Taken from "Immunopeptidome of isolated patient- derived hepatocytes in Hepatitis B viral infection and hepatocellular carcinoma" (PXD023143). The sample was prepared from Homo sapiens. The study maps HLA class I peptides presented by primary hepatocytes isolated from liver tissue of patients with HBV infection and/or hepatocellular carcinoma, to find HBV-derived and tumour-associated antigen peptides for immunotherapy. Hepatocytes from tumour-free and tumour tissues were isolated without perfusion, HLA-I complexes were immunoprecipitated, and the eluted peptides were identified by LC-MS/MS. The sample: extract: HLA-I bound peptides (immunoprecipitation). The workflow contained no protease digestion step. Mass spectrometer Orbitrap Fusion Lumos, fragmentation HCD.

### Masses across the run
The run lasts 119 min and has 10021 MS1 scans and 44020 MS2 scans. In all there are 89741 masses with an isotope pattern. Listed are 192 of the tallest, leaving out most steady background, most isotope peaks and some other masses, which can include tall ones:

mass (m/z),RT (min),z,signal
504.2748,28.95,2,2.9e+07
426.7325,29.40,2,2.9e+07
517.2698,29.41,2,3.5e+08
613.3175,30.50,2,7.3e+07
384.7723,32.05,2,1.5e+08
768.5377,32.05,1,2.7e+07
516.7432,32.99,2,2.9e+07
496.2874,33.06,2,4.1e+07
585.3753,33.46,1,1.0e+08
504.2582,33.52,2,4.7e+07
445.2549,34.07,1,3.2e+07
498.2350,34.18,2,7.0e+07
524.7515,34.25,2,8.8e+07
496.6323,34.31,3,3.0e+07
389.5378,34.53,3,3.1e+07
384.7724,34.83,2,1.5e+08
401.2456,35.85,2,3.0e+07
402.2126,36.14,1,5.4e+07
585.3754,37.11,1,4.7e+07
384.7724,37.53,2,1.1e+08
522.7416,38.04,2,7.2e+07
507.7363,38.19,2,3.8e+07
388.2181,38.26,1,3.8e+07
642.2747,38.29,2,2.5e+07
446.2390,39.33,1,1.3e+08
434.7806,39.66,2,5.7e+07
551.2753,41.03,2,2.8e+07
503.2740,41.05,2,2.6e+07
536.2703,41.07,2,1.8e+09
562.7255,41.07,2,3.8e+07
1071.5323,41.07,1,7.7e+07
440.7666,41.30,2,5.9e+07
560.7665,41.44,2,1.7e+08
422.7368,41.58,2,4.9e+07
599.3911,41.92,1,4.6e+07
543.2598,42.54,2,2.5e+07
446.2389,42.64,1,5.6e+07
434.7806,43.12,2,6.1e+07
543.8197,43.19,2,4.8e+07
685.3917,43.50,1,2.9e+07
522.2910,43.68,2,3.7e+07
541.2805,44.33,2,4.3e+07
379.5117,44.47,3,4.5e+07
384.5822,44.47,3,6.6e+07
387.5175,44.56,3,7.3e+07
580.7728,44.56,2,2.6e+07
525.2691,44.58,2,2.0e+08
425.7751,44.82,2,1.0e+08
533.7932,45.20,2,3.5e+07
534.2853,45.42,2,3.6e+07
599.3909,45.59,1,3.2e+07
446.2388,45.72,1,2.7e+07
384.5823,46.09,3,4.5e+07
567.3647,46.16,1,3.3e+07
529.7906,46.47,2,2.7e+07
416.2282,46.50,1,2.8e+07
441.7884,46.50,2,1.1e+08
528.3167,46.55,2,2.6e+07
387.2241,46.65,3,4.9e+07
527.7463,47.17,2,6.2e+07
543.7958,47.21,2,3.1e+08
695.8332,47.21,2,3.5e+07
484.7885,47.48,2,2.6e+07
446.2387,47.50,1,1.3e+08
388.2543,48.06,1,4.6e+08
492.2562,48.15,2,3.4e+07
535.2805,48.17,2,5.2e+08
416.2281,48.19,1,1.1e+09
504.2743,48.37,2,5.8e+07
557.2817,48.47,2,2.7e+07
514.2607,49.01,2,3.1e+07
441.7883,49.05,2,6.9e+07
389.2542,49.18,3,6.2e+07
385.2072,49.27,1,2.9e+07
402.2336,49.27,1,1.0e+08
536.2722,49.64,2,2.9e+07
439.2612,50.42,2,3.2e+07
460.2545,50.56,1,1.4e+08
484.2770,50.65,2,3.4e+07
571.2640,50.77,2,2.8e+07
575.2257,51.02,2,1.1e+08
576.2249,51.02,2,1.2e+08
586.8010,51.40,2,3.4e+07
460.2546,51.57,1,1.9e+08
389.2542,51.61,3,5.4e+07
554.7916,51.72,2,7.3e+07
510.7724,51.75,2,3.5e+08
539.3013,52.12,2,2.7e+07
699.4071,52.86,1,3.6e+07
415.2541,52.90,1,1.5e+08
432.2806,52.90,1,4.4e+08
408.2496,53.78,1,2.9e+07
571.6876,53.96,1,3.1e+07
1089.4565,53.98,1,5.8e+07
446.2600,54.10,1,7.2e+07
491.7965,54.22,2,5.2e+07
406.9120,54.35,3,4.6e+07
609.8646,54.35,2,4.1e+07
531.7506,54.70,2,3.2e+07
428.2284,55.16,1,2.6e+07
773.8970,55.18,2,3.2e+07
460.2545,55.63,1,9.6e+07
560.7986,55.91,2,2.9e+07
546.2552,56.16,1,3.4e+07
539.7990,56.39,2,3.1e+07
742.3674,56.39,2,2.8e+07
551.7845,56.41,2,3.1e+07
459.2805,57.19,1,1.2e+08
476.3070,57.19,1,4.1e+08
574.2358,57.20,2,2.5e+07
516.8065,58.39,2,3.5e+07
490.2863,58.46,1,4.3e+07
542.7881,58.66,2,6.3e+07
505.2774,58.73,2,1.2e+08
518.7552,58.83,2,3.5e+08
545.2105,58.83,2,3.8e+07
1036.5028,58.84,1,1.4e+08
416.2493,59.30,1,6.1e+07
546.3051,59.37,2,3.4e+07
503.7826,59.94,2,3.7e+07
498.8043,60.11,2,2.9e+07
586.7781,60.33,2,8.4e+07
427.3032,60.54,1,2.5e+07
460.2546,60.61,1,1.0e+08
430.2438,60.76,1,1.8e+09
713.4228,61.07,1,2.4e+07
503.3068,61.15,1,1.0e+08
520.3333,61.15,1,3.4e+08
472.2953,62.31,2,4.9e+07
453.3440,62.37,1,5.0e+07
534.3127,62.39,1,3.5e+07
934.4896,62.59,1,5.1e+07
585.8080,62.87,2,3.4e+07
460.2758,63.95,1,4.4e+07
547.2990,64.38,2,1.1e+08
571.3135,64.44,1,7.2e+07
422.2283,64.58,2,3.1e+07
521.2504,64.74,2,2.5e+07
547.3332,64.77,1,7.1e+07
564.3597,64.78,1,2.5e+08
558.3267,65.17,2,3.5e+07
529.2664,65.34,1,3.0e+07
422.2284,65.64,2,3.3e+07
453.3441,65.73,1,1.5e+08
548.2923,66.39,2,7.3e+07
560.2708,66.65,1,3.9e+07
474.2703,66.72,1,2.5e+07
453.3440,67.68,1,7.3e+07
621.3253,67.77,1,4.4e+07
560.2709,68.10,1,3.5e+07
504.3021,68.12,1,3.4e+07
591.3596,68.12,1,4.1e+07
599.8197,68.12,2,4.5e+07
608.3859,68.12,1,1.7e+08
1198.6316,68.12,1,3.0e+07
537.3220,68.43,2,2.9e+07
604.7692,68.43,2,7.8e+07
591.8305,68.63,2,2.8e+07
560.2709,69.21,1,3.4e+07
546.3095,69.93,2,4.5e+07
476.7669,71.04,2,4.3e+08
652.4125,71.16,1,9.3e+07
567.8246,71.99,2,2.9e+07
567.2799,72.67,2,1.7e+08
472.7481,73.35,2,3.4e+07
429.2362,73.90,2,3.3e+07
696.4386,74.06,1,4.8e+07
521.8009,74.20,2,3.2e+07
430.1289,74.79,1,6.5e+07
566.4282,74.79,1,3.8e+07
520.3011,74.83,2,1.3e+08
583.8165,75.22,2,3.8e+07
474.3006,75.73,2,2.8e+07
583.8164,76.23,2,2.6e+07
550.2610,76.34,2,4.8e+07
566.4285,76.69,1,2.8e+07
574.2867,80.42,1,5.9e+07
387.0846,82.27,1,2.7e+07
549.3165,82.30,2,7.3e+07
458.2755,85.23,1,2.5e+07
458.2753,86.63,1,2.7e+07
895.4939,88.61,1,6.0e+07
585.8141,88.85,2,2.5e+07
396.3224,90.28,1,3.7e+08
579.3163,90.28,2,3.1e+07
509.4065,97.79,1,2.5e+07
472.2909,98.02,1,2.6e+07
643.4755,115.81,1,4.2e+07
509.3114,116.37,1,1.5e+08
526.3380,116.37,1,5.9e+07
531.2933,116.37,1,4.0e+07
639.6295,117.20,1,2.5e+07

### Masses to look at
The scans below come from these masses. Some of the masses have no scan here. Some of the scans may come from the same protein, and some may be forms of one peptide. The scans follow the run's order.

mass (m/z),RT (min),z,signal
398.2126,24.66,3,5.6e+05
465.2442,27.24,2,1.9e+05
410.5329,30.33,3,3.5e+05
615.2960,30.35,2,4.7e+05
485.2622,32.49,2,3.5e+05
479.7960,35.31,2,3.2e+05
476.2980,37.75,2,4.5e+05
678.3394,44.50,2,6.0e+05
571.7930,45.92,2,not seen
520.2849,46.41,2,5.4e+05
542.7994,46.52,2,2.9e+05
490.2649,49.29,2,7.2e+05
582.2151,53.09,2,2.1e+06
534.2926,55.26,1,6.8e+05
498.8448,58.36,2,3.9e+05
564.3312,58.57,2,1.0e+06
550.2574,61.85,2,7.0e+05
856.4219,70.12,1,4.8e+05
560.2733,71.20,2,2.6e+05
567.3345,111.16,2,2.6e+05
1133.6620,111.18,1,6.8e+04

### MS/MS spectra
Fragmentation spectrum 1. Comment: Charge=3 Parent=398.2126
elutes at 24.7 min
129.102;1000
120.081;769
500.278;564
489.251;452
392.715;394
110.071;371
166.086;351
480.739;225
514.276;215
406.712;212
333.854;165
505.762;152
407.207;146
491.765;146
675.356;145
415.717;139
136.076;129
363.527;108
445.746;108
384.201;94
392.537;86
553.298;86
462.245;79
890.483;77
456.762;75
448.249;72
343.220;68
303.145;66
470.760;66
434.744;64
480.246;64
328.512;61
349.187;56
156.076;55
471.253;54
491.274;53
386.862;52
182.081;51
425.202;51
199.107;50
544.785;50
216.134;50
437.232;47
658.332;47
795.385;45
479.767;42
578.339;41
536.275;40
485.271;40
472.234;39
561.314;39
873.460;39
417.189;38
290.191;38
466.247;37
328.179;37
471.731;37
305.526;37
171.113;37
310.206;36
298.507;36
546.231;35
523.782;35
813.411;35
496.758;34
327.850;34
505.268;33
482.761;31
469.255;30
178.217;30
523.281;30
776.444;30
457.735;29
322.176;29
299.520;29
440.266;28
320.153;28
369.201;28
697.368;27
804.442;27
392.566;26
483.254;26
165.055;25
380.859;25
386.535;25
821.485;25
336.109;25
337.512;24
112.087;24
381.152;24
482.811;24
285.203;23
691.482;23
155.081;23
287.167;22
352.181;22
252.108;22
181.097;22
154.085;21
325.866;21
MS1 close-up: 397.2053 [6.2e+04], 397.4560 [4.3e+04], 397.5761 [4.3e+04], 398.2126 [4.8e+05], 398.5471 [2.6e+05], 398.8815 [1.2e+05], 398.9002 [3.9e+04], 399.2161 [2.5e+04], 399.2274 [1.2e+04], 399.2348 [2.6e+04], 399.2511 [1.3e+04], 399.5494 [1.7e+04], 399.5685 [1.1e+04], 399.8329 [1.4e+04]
Peptide call: SKKRFENHF
Estimated confidence: high, 99%
Fragment assignments:
110.07: immonium H
112.09: immonium R-NH3
120.08: immonium F
166.09: y1
199.11: b2-NH3
216.13: b2
303.15: y2
369.20: y8+++
381.15: internal-ENH
392.54: p-NH3+++
417.19: y3
425.20: y6++
437.23: b7-NH3++
445.75: b7++
480.25: y7-H2O++
480.74: y7-NH3++
489.25: y7++
505.27: b8-H2O++
505.76: b8-NH3++
514.28: b8++
544.79: y8-NH3++
546.23: y4
553.30: y8++
561.31: internal-KRFE
776.44: b6
873.46: b7-NH3
890.48: b7

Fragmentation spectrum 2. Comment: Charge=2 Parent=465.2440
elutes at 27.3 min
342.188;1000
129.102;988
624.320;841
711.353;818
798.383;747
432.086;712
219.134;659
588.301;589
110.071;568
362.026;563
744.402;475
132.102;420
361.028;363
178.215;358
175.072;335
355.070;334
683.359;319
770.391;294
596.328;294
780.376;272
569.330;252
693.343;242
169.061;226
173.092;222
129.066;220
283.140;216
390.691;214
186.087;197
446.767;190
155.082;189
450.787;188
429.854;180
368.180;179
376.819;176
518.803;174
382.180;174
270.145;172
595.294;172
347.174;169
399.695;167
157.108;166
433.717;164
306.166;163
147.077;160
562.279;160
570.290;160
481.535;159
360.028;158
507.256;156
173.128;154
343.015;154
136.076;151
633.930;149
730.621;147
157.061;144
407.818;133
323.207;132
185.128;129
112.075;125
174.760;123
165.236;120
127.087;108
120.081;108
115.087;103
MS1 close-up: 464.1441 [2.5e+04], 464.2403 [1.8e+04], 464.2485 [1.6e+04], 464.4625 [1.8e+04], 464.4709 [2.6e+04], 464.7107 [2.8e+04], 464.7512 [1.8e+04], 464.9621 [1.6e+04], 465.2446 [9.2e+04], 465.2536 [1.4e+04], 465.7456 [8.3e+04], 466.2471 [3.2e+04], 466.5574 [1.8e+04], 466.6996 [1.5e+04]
Peptide call: GQRPGQSSL
Estimated confidence: high, 99%
Fragment assignments:
127.09: internal-PG-CO
132.10: y1
147.08: internal-SS-CO
155.08: internal-PG
157.06: internal-SS-H2O
169.06: b2-NH3
175.07: internal-SS
186.09: b2
219.13: y2
283.14: internal-PGQ
306.17: y3
342.19: b3
347.17: b7-H2O++
390.69: b8-H2O++
399.70: b8++
570.29: y6-H2O
588.30: y6
596.33: a6
624.32: b6
683.36: a7
693.34: b7-H2O
711.35: b7
744.40: y7
770.39: a8
780.38: b8-H2O
798.38: b8

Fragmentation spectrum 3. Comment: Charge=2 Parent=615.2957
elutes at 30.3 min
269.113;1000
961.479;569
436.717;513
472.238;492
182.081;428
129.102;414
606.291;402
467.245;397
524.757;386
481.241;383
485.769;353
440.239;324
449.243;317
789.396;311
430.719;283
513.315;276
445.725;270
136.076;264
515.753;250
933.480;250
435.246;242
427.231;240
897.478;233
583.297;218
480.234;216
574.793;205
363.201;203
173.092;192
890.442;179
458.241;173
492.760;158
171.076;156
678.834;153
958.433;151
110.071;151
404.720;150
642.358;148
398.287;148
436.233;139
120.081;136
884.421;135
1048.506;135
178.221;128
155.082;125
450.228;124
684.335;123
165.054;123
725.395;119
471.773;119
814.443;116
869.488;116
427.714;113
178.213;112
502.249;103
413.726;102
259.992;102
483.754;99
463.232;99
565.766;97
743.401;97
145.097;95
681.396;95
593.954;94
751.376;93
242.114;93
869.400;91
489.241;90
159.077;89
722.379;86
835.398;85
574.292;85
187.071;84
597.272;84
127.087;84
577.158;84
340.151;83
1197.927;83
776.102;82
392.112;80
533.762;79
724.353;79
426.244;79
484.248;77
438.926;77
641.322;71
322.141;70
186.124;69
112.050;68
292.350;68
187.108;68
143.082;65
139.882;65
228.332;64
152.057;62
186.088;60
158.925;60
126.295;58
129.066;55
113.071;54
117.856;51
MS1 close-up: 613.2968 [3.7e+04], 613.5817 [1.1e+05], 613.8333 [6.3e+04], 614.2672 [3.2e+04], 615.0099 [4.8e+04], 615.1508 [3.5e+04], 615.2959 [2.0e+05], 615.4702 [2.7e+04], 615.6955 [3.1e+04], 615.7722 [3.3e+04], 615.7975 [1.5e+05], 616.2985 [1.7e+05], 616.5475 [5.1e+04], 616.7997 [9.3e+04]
Peptide call: RKLDEM[+15.9949]TASY
Estimated confidence: high, 99%
Fragment assignments:
136.08: immonium Y
182.08: y1
269.11: y2
322.14: y3-H2O
340.15: y3
392.11: internal-DEM[+15.9949]
398.29: b3
436.72: b7-H2O++
445.73: b7++
472.24: b8-H2O++
481.24: b8++
513.32: b4
515.75: b9-H2O++
524.76: b9++
583.30: p-CH4SO++
606.29: p-H2O++
642.36: b5
725.40: b6-CH4SO
789.40: b6
890.44: b7
897.48: b8-CH4SO
933.48: a8
961.48: b8
1048.51: b9

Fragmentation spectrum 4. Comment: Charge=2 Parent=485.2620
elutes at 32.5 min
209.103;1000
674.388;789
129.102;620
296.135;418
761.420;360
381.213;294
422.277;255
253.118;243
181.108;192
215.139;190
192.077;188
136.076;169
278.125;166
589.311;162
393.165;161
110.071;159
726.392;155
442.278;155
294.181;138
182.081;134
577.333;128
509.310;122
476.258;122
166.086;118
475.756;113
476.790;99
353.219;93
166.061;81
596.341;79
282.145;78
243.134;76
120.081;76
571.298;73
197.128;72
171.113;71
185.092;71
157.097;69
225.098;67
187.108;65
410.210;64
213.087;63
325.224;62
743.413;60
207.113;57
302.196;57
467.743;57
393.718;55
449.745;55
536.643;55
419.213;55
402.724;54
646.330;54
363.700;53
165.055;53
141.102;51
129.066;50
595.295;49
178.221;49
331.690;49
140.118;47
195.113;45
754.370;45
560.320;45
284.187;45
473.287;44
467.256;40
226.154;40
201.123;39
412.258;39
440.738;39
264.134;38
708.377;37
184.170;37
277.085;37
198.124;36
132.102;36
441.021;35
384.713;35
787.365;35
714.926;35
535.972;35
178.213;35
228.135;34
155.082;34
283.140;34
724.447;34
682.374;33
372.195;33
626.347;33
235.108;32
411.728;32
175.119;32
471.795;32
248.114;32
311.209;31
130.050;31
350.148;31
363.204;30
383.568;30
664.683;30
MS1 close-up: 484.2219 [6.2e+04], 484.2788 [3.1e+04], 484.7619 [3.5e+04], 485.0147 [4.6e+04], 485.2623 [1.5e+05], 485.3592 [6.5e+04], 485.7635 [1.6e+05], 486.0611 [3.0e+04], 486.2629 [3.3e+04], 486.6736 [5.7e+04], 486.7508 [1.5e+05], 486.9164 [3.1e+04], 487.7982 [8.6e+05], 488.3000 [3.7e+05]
Peptide call: AHSPPVKSF
Estimated confidence: high, 99%
Fragment assignments:
110.07: immonium H
120.08: immonium F
157.10: internal-SP-CO
166.09: y1
181.11: a2
185.09: internal-SP
195.11: internal-PP
197.13: internal-PV
209.10: b2
225.10: internal-HS
235.11: y2-H2O
253.12: y2
264.13: internal-SPP-H2O
278.13: b3-H2O
282.15: internal-SPP
294.18: internal-PPV
296.14: b3
325.22: internal-PVK
363.20: y3-H2O
381.21: y3
393.72: b8-H2O++
402.72: b8++
412.26: internal-PVKS
422.28: internal-PPVK
440.74: y8-H2O++
449.75: y8++
476.26: p-H2O++
509.31: internal-PPVKS
571.30: b6-H2O
577.33: y5
589.31: b6
674.39: y6
743.41: y7-H2O
761.42: y7

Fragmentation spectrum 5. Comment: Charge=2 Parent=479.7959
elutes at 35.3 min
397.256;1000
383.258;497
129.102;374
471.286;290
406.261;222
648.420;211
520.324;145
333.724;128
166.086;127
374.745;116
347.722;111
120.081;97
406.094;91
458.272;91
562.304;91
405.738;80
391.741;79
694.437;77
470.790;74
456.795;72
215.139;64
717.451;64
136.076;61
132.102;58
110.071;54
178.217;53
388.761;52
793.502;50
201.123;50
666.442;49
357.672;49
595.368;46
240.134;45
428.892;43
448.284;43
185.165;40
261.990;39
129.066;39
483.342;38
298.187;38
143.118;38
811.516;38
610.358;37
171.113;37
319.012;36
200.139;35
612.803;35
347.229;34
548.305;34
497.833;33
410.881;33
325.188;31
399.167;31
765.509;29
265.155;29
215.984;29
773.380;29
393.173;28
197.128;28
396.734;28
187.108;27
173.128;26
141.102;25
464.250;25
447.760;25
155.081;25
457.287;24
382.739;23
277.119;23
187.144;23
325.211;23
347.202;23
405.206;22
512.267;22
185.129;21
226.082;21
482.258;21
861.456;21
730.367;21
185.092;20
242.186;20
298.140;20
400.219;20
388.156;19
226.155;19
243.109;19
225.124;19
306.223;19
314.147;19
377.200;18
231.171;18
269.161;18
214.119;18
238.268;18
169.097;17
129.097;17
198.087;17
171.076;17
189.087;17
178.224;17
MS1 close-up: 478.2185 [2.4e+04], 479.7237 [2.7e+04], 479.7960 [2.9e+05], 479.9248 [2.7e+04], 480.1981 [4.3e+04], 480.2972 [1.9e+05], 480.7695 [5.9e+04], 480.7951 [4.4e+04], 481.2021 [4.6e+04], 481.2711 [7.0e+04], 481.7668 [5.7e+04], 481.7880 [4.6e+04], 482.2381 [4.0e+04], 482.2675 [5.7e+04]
Peptide call: [-17.0265]-QAKKRVVF
Estimated confidence: fairly high, 95%
Fragment assignments:
120.08: immonium F
155.08: a2
166.09: y1
265.16: y2
298.19: b5++
347.72: b6++
388.76: y6++
397.26: b7++
470.79: p-H2O++
471.29: p-NH3++
483.34: internal-KRVV
520.32: y4
595.37: b5
648.42: y5
666.44: a6
694.44: b6
765.51: a7
793.50: b7

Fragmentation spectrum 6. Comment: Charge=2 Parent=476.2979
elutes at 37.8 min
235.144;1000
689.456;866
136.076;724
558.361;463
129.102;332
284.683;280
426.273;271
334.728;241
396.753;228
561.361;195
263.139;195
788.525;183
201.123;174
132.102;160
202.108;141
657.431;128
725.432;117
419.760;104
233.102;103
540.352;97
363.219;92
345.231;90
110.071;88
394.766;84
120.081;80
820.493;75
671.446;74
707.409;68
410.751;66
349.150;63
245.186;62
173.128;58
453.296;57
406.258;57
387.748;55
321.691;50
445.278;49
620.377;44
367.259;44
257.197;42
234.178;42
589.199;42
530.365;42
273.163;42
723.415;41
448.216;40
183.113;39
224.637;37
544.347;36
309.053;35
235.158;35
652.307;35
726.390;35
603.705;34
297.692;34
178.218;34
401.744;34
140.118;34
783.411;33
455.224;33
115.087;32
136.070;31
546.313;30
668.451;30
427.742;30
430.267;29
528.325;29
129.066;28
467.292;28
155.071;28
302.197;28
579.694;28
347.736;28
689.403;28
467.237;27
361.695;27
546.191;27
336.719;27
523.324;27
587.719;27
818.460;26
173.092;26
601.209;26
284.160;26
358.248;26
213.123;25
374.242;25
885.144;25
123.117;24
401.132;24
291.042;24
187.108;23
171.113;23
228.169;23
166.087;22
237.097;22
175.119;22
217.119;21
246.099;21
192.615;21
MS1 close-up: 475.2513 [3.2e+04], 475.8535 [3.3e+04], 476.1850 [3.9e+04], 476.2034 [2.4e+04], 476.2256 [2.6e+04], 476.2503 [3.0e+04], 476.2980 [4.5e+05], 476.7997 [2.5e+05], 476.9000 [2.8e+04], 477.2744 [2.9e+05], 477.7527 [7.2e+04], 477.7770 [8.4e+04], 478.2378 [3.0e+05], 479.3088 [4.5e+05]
Peptide call: YVKKTSLL
Estimated confidence: high, 99%
Fragment assignments:
132.10: y1
136.08: immonium Y
173.13: internal-SL-CO
183.11: internal-SL-H2O
201.12: internal-SL
228.17: internal-VK
235.14: a2
245.19: y2
257.20: internal-KK
263.14: b2
336.72: y6-NH3++
345.23: y6++
358.25: internal-KKT
394.77: y7++
401.74: b7-H2O++
410.75: b7++
430.27: internal-KTSL
445.28: internal-KKTS
467.29: p-H2O++
561.36: y5
620.38: b5
671.45: y6-H2O
689.40: b6-H2O
689.46: y6
707.41: b6
788.53: y7
820.49: b7

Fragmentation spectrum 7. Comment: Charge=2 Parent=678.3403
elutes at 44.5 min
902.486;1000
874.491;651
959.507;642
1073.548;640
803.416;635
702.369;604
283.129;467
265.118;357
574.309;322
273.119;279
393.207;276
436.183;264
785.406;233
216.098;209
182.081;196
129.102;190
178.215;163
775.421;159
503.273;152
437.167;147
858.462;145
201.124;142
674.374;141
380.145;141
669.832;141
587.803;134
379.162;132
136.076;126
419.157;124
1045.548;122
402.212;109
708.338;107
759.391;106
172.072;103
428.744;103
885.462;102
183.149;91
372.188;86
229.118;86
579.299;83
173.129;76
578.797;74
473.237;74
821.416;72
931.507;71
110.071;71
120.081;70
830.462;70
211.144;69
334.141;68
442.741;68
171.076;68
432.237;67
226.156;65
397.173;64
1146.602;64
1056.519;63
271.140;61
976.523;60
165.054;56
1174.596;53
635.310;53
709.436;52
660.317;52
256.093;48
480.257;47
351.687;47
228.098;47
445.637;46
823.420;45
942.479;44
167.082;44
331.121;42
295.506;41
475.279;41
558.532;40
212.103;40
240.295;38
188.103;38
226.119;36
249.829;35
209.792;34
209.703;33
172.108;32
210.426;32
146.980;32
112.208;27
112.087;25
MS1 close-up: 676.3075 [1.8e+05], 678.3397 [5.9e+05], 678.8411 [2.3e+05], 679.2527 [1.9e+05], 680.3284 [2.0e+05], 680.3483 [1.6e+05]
Peptide call: RQFAAQTVGNTY
Estimated confidence: high, 99%
Fragment assignments:
112.09: immonium R-NH3
120.08: immonium F
136.08: immonium Y
172.07: internal-GN
173.13: internal-TV-CO
182.08: y1
188.10: internal-NT-CO
201.12: internal-TV
216.10: internal-NT
265.12: y2-H2O
271.14: internal-AAQ
273.12: internal-GNT
283.13: y2
351.69: b6++
372.19: internal-AAQT
379.16: y3-H2O
380.15: y3-NH3
393.21: b7-H2O++
397.17: y3
402.21: b7++
432.24: b3
436.18: y4-H2O
437.17: y4-NH3
442.74: b8-H2O++
475.28: a4
480.26: b9++
503.27: b4
574.31: b5
578.80: b11-H2O++
579.30: b11-H2O++ 13C
587.80: b11++
669.83: p-NH3++
674.37: a6
702.37: b6
775.42: a7
785.41: b7-H2O
803.42: b7
874.49: a8
885.46: b8-NH3
902.49: b8
931.51: a9
942.48: b9-NH3
959.51: b9
1045.55: a10
1056.52: b10-NH3
1073.55: b10
1146.60: a11
1174.60: b11

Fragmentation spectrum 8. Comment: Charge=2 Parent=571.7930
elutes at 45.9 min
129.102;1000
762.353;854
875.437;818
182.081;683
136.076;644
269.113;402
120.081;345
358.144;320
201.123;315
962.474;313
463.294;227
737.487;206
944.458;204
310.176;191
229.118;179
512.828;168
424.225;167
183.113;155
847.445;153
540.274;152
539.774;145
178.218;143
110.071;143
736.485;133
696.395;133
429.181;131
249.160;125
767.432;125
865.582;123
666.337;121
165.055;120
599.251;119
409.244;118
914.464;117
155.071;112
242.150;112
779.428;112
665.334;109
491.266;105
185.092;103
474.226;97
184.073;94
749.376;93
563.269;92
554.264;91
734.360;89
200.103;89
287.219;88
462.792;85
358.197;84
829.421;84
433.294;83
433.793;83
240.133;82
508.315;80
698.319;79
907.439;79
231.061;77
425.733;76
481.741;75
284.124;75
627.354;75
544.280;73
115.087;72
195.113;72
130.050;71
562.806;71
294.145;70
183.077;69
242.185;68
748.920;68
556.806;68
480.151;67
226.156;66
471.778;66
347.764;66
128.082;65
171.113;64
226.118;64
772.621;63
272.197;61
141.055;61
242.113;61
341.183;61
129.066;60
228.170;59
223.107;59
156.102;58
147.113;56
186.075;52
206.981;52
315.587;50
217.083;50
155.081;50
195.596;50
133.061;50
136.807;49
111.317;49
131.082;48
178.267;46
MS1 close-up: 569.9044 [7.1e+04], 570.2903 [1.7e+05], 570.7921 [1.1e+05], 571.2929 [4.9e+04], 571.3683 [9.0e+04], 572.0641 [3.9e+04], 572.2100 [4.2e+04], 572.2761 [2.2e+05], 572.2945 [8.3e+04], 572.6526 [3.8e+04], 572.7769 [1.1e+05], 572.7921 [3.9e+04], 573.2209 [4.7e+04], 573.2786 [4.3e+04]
Peptide call: EVM[+15.9949]ASTVVKY
Estimated confidence: high, 99%
Fragment assignments:
136.08: immonium Y
182.08: y1
201.12: a2
229.12: b2
310.18: y2
358.14: b3-H2O
409.24: y3
429.18: b4-H2O
508.32: y4
696.40: y6
767.43: y7
914.46: y8

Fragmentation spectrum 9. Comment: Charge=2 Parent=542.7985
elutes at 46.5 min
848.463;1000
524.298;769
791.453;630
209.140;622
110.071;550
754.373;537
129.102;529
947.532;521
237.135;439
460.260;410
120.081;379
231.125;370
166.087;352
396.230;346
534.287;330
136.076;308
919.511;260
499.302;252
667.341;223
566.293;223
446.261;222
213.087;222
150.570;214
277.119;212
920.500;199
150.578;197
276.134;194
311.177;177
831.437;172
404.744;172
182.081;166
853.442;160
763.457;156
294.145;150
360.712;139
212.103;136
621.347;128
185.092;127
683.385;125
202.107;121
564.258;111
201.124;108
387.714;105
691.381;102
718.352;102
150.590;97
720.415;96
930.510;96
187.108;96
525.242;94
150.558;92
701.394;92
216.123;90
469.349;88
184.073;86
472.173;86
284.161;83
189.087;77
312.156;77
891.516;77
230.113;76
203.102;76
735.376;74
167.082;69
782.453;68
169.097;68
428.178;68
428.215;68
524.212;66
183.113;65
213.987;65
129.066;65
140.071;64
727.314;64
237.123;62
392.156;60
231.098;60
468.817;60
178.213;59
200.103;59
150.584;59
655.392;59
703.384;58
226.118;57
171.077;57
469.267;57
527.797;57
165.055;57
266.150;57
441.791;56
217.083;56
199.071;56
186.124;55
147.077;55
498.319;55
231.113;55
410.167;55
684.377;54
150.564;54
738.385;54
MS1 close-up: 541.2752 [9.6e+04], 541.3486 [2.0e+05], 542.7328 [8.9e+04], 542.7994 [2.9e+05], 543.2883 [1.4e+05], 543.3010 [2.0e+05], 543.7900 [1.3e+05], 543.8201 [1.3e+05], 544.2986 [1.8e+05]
Peptide call: HVIRDVAQF
Estimated confidence: high, 99%
Fragment assignments:
110.07: immonium H
120.08: immonium F
166.09: y1
200.10: internal-AQ
209.14: a2
237.14: b2
276.13: y2-H2O
277.12: y2-NH3
294.15: y2
311.18: b5++
360.71: b6++
387.71: b7-NH3++
396.23: b7++
460.26: b8++
534.29: p-NH3++
621.35: b5
703.38: b6-NH3
718.35: y6-NH3
720.42: b6
735.38: y6
763.46: a7
791.45: b7
831.44: y7-NH3
848.46: y7
891.52: a8
919.51: b8
930.51: y8-NH3
947.53: y8

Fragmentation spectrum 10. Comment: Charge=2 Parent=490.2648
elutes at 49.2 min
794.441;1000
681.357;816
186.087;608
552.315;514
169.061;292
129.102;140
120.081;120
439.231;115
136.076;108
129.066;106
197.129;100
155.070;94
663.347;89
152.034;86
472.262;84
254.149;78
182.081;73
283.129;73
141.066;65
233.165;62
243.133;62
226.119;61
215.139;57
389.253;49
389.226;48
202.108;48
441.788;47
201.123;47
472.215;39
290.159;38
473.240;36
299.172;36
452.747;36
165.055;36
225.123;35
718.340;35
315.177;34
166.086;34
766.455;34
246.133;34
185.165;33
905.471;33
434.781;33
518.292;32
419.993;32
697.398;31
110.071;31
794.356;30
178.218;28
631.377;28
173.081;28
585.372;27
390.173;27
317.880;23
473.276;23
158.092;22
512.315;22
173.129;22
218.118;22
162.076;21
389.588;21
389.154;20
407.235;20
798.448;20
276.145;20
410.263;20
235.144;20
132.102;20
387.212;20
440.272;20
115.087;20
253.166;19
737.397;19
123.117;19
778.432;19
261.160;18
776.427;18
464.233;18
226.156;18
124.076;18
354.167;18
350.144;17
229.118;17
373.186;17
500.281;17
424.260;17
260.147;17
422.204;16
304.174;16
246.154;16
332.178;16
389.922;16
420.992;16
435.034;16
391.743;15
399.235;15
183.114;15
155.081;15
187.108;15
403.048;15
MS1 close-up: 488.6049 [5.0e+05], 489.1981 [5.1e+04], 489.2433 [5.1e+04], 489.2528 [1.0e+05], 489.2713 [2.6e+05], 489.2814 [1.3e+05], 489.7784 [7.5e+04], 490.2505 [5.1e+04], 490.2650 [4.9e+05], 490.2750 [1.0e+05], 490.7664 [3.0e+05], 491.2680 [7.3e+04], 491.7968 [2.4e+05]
Peptide call: GQIELRTY
Estimated confidence: high, 99%
Fragment assignments:
136.08: immonium Y
158.09: a2
169.06: b2-NH3
182.08: y1
186.09: b2
215.14: internal-IE-CO
225.12: internal-IE-H2O
243.13: internal-IE
283.13: y2
299.17: b3
332.18: y5-H2O++
399.24: internal-ELR
422.20: y3-NH3
439.23: y3
452.75: y7-H2O++
500.28: internal-ELRT
552.32: y4
663.35: y5-H2O
681.36: y5
697.40: b6
776.43: y6-H2O
794.44: y6
798.45: b7
905.47: y7-NH3

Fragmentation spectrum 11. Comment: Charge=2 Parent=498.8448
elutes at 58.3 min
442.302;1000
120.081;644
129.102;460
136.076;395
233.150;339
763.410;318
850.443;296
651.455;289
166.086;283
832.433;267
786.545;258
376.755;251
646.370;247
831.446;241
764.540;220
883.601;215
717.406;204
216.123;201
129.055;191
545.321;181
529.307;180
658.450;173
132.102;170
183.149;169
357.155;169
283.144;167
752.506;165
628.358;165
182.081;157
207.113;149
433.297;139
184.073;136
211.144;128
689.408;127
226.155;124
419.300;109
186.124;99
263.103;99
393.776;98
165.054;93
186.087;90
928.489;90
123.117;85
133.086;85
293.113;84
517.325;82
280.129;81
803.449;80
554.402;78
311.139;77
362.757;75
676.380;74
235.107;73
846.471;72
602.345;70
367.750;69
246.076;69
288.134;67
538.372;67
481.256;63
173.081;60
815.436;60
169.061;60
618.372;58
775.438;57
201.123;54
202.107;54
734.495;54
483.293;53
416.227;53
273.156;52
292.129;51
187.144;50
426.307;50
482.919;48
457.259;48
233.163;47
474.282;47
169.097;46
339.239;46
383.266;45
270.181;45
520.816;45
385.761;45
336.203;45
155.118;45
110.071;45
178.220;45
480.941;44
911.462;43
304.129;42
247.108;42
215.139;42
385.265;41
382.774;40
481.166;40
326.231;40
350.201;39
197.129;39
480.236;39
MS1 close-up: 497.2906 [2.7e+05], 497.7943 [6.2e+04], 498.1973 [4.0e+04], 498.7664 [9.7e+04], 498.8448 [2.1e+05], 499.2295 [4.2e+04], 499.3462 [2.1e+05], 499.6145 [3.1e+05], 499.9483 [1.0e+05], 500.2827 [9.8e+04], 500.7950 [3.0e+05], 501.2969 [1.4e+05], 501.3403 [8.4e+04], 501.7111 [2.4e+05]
Peptide call: LPKAKLITL
Estimated confidence: high, 99%
Fragment assignments:
132.10: y1
183.15: a2
197.13: b4-NH3++
211.14: b2
215.14: y2-H2O
233.15: y2
326.23: b6++
339.24: b3
382.77: b7++
385.27: y7-NH3++
393.78: y7++
426.31: internal-AKLI
433.30: b8++
442.30: y8++
538.37: b5
651.46: b6
658.45: y6
764.54: b7
786.55: y7
883.60: y8
Likely co-fragmented peptide: RFIGATANF, 2+, precursor 498.77. Ions: y1 166.09, y2 280.13, b4 474.28, b5 545.32, b6 646.37, b7 717.41, b8 831.45

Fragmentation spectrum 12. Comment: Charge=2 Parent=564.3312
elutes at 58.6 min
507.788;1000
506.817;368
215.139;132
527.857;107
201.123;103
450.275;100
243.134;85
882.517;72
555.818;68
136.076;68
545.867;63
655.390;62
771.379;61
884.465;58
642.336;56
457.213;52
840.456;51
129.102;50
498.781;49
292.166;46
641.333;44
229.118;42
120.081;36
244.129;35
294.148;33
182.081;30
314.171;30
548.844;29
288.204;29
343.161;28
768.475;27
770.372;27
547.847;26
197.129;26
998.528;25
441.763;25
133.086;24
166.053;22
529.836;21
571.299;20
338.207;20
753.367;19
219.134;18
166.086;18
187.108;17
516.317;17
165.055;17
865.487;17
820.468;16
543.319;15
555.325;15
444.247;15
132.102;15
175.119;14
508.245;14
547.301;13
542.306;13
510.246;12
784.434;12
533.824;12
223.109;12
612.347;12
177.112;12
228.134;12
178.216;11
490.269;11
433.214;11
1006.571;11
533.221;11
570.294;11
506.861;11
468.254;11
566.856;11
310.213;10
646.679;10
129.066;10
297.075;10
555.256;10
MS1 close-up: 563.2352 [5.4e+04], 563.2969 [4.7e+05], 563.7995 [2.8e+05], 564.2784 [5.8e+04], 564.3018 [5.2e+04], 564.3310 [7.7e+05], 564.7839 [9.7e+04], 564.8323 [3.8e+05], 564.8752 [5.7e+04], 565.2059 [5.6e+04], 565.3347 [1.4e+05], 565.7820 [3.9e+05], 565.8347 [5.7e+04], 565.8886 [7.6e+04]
Peptide call: DLNIRVERL
Estimated confidence: high, 99%
Fragment assignments:
132.10: y1
201.12: a2
229.12: b2
288.20: y2
343.16: b3
441.76: y7-NH3++
450.28: y7++
490.27: b8-NH3++
498.78: b8++
506.82: y8++
516.32: y4
555.33: p-H2O++
555.82: p-NH3++
612.35: b5
655.39: y5-NH3
768.48: y6-NH3
840.46: b7
882.52: y7-NH3
Likely co-fragmented peptide: EIIEAIYKM[+15.9949], 2+, precursor 563.30. Ions: y1 166.05, b2 243.13, y2 294.15, y3 457.21, y4 570.29, y5 641.33, y6 770.37

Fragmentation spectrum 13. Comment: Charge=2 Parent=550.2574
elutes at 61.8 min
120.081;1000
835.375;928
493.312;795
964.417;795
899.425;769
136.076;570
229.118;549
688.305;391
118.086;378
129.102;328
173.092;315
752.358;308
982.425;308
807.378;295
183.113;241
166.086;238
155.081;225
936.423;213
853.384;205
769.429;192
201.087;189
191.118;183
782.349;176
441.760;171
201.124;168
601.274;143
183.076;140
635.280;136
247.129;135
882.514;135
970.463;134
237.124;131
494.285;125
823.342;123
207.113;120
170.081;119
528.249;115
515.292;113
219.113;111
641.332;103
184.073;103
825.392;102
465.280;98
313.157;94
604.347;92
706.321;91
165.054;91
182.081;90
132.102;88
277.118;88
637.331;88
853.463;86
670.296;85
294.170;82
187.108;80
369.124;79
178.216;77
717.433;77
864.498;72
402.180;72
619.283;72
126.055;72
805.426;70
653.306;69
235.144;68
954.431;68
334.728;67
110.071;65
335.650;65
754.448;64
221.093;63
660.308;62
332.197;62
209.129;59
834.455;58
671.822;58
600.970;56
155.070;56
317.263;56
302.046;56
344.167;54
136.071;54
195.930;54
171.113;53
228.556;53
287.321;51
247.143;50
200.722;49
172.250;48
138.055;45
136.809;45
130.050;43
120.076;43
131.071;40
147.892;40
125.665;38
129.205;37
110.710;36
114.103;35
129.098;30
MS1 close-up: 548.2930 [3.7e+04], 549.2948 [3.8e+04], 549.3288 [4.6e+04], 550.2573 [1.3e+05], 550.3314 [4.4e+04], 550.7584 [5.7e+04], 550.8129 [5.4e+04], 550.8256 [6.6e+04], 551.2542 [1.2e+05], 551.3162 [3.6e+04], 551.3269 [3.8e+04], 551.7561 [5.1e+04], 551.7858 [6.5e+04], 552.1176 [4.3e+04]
Peptide call: EAFDRSFEV
Estimated confidence: high, 99%
Fragment assignments:
118.09: y1
120.08: immonium F
173.09: a2
183.08: b2-H2O
191.12: internal-AF-CO
201.09: b2
219.11: internal-AF
229.12: y2-H2O
247.13: y2
277.12: internal-FE
601.27: b5-H2O
619.28: b5
637.33: y5
688.31: b6-H2O
706.32: b6
752.36: y6
825.39: a7
835.38: b7-H2O
853.38: b7
899.43: y7
954.43: a8
964.42: b8-H2O
970.46: y8
982.43: b8

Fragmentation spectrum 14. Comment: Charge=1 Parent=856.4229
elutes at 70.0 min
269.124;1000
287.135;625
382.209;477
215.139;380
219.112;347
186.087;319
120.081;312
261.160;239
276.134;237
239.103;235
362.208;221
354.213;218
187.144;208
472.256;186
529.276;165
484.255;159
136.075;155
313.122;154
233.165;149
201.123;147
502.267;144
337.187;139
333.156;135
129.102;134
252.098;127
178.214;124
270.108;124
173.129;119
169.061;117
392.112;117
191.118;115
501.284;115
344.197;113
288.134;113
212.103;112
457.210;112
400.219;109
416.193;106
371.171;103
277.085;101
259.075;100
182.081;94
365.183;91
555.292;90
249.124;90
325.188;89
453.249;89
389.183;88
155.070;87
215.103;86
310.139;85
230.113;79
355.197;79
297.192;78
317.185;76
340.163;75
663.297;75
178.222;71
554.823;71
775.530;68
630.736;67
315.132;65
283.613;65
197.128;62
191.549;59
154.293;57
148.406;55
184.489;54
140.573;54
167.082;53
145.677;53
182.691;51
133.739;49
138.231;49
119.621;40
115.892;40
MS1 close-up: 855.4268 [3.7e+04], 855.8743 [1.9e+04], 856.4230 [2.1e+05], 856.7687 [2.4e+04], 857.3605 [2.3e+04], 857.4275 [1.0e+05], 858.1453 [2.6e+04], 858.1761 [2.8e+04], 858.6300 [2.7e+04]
Peptide call: GQTLFAGY
Estimated confidence: high, 99%
Fragment assignments:
120.08: immonium F
136.08: immonium Y
182.08: y1
186.09: b2
239.10: y2
276.13: internal-FAG
287.14: b3
310.14: y3
344.20: internal-TLF-H2O
362.21: internal-TLF
382.21: b4-H2O
400.22: b4
457.21: y4
529.28: b5-H2O

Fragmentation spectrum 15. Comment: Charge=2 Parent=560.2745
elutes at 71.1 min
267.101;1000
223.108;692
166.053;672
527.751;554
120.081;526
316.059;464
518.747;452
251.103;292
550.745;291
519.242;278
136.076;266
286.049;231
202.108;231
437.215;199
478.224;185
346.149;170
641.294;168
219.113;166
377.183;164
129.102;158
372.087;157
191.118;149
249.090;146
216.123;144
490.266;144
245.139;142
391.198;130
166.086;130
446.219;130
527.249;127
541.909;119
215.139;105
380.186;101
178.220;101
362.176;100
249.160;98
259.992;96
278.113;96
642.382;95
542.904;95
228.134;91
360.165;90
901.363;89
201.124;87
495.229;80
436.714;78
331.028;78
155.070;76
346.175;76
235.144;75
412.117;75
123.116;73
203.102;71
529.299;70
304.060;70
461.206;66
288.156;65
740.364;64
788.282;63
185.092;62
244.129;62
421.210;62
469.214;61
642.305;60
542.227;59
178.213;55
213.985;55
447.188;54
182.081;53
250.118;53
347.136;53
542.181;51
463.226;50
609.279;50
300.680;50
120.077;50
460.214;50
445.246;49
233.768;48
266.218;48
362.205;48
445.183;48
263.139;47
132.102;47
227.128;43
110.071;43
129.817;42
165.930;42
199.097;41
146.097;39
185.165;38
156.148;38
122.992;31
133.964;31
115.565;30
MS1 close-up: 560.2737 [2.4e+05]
Peptide call: SYINYVITM[+15.9949]
Estimated confidence: high, 99%
Fragment assignments:
136.08: immonium Y
166.05: y1
203.10: y2-CH4SO
223.11: a2
249.09: y2-H2O
251.10: b2
267.10: y2
346.18: b3-H2O
362.18: y3-H2O
377.18: internal-NYV
380.19: y3
391.20: internal-YIN
460.21: b4-H2O
461.21: b4-NH3
478.22: b4
490.27: internal-INYV
641.29: b5
740.36: b6

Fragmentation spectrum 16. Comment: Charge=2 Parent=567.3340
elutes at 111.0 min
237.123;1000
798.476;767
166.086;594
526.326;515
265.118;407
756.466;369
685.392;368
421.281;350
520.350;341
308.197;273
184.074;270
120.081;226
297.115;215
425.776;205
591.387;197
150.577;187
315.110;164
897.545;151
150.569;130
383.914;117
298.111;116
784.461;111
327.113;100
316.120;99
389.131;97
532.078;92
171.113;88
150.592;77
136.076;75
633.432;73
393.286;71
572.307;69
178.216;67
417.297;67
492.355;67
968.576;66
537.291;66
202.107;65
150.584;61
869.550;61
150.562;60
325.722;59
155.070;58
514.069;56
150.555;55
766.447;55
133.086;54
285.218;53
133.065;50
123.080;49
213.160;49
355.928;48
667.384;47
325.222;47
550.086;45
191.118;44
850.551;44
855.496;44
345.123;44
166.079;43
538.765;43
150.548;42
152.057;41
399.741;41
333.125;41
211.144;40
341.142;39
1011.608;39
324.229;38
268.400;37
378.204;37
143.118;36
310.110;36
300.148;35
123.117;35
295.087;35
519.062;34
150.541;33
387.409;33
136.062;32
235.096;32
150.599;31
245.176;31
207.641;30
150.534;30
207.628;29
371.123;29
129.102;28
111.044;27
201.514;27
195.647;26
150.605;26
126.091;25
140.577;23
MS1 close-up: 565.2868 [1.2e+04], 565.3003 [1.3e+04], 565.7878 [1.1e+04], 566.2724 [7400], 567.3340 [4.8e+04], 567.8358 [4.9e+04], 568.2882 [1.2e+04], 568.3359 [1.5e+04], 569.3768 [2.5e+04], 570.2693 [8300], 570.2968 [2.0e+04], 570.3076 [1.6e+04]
Peptide call: TYIPPLLVAF
Estimated confidence: high, 99%
Fragment assignments:
120.08: immonium F
136.08: immonium Y
143.12: internal-VA-CO
166.09: y1
171.11: internal-VA
211.14: internal-IP
213.16: internal-LV
237.12: y2
265.12: b2
308.20: internal-IPP
324.23: internal-PLL
378.20: b3
421.28: internal-IPPL
520.35: internal-PPLLV
572.31: b5
591.39: internal-PPLLVA
667.38: b6-H2O
685.39: b6
756.47: y7
798.48: b7
869.55: y8
897.55: b8
968.58: b9

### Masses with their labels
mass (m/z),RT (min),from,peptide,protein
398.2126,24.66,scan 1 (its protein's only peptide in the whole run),SKKRFENHF,DNAJB9 (rests on one peptide)
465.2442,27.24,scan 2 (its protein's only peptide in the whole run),GQRPGQSSL,SHROOM4 (rests on one peptide)
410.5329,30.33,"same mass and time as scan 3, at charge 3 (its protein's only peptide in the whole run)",RKLDEM[+15.9949]TASY,IQSEC1 (rests on one peptide)
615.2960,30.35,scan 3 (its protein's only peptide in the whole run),RKLDEM[+15.9949]TASY,IQSEC1 (rests on one peptide)
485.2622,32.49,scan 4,AHSPPVKSF,PPP1R3C
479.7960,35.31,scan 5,[-17.0265]-QAKKRVVF,PPP1R3C
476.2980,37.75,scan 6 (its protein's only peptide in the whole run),YVKKTSLL,TMC6 (rests on one peptide)
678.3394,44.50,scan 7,RQFAAQTVGNTY,UBXN4
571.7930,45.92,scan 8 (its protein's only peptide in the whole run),EVM[+15.9949]ASTVVKY,NAXE (rests on one peptide)
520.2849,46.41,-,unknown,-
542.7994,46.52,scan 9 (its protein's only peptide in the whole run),HVIRDVAQF,RTEL1 (rests on one peptide)
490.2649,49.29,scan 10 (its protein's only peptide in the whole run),GQIELRTY,ENDOG (rests on one peptide)
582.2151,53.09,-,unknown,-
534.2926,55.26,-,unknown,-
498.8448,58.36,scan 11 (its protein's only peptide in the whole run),LPKAKLITL,RFX3 (rests on one peptide)
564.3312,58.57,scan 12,DLNIRVERL,UBXN4
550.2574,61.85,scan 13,EAFDRSFEV,DCXR
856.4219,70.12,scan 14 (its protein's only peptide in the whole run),GQTLFAGY,RACK1 (rests on one peptide)
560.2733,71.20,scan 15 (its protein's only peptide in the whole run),SYINYVITM[+15.9949],NBEAL1 (rests on one peptide)
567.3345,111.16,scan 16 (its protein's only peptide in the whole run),TYIPPLLVAF,TMEM231 (rests on one peptide)
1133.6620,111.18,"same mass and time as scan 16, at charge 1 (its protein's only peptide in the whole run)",TYIPPLLVAF,TMEM231 (rests on one peptide)

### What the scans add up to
- Scans 4 and 5: 2 peptides of Protein phosphatase 1 regulatory subunit 3C (PPP1R3C, Q9UQK1). These scans cover residues 31-39 and 80-87 of its 317 residues.
- Scans 7 and 12: 2 peptides of UBX domain-containing protein 4 (UBXN4, Q92575). These scans cover residues 194-202 and 346-357 of its 508 residues.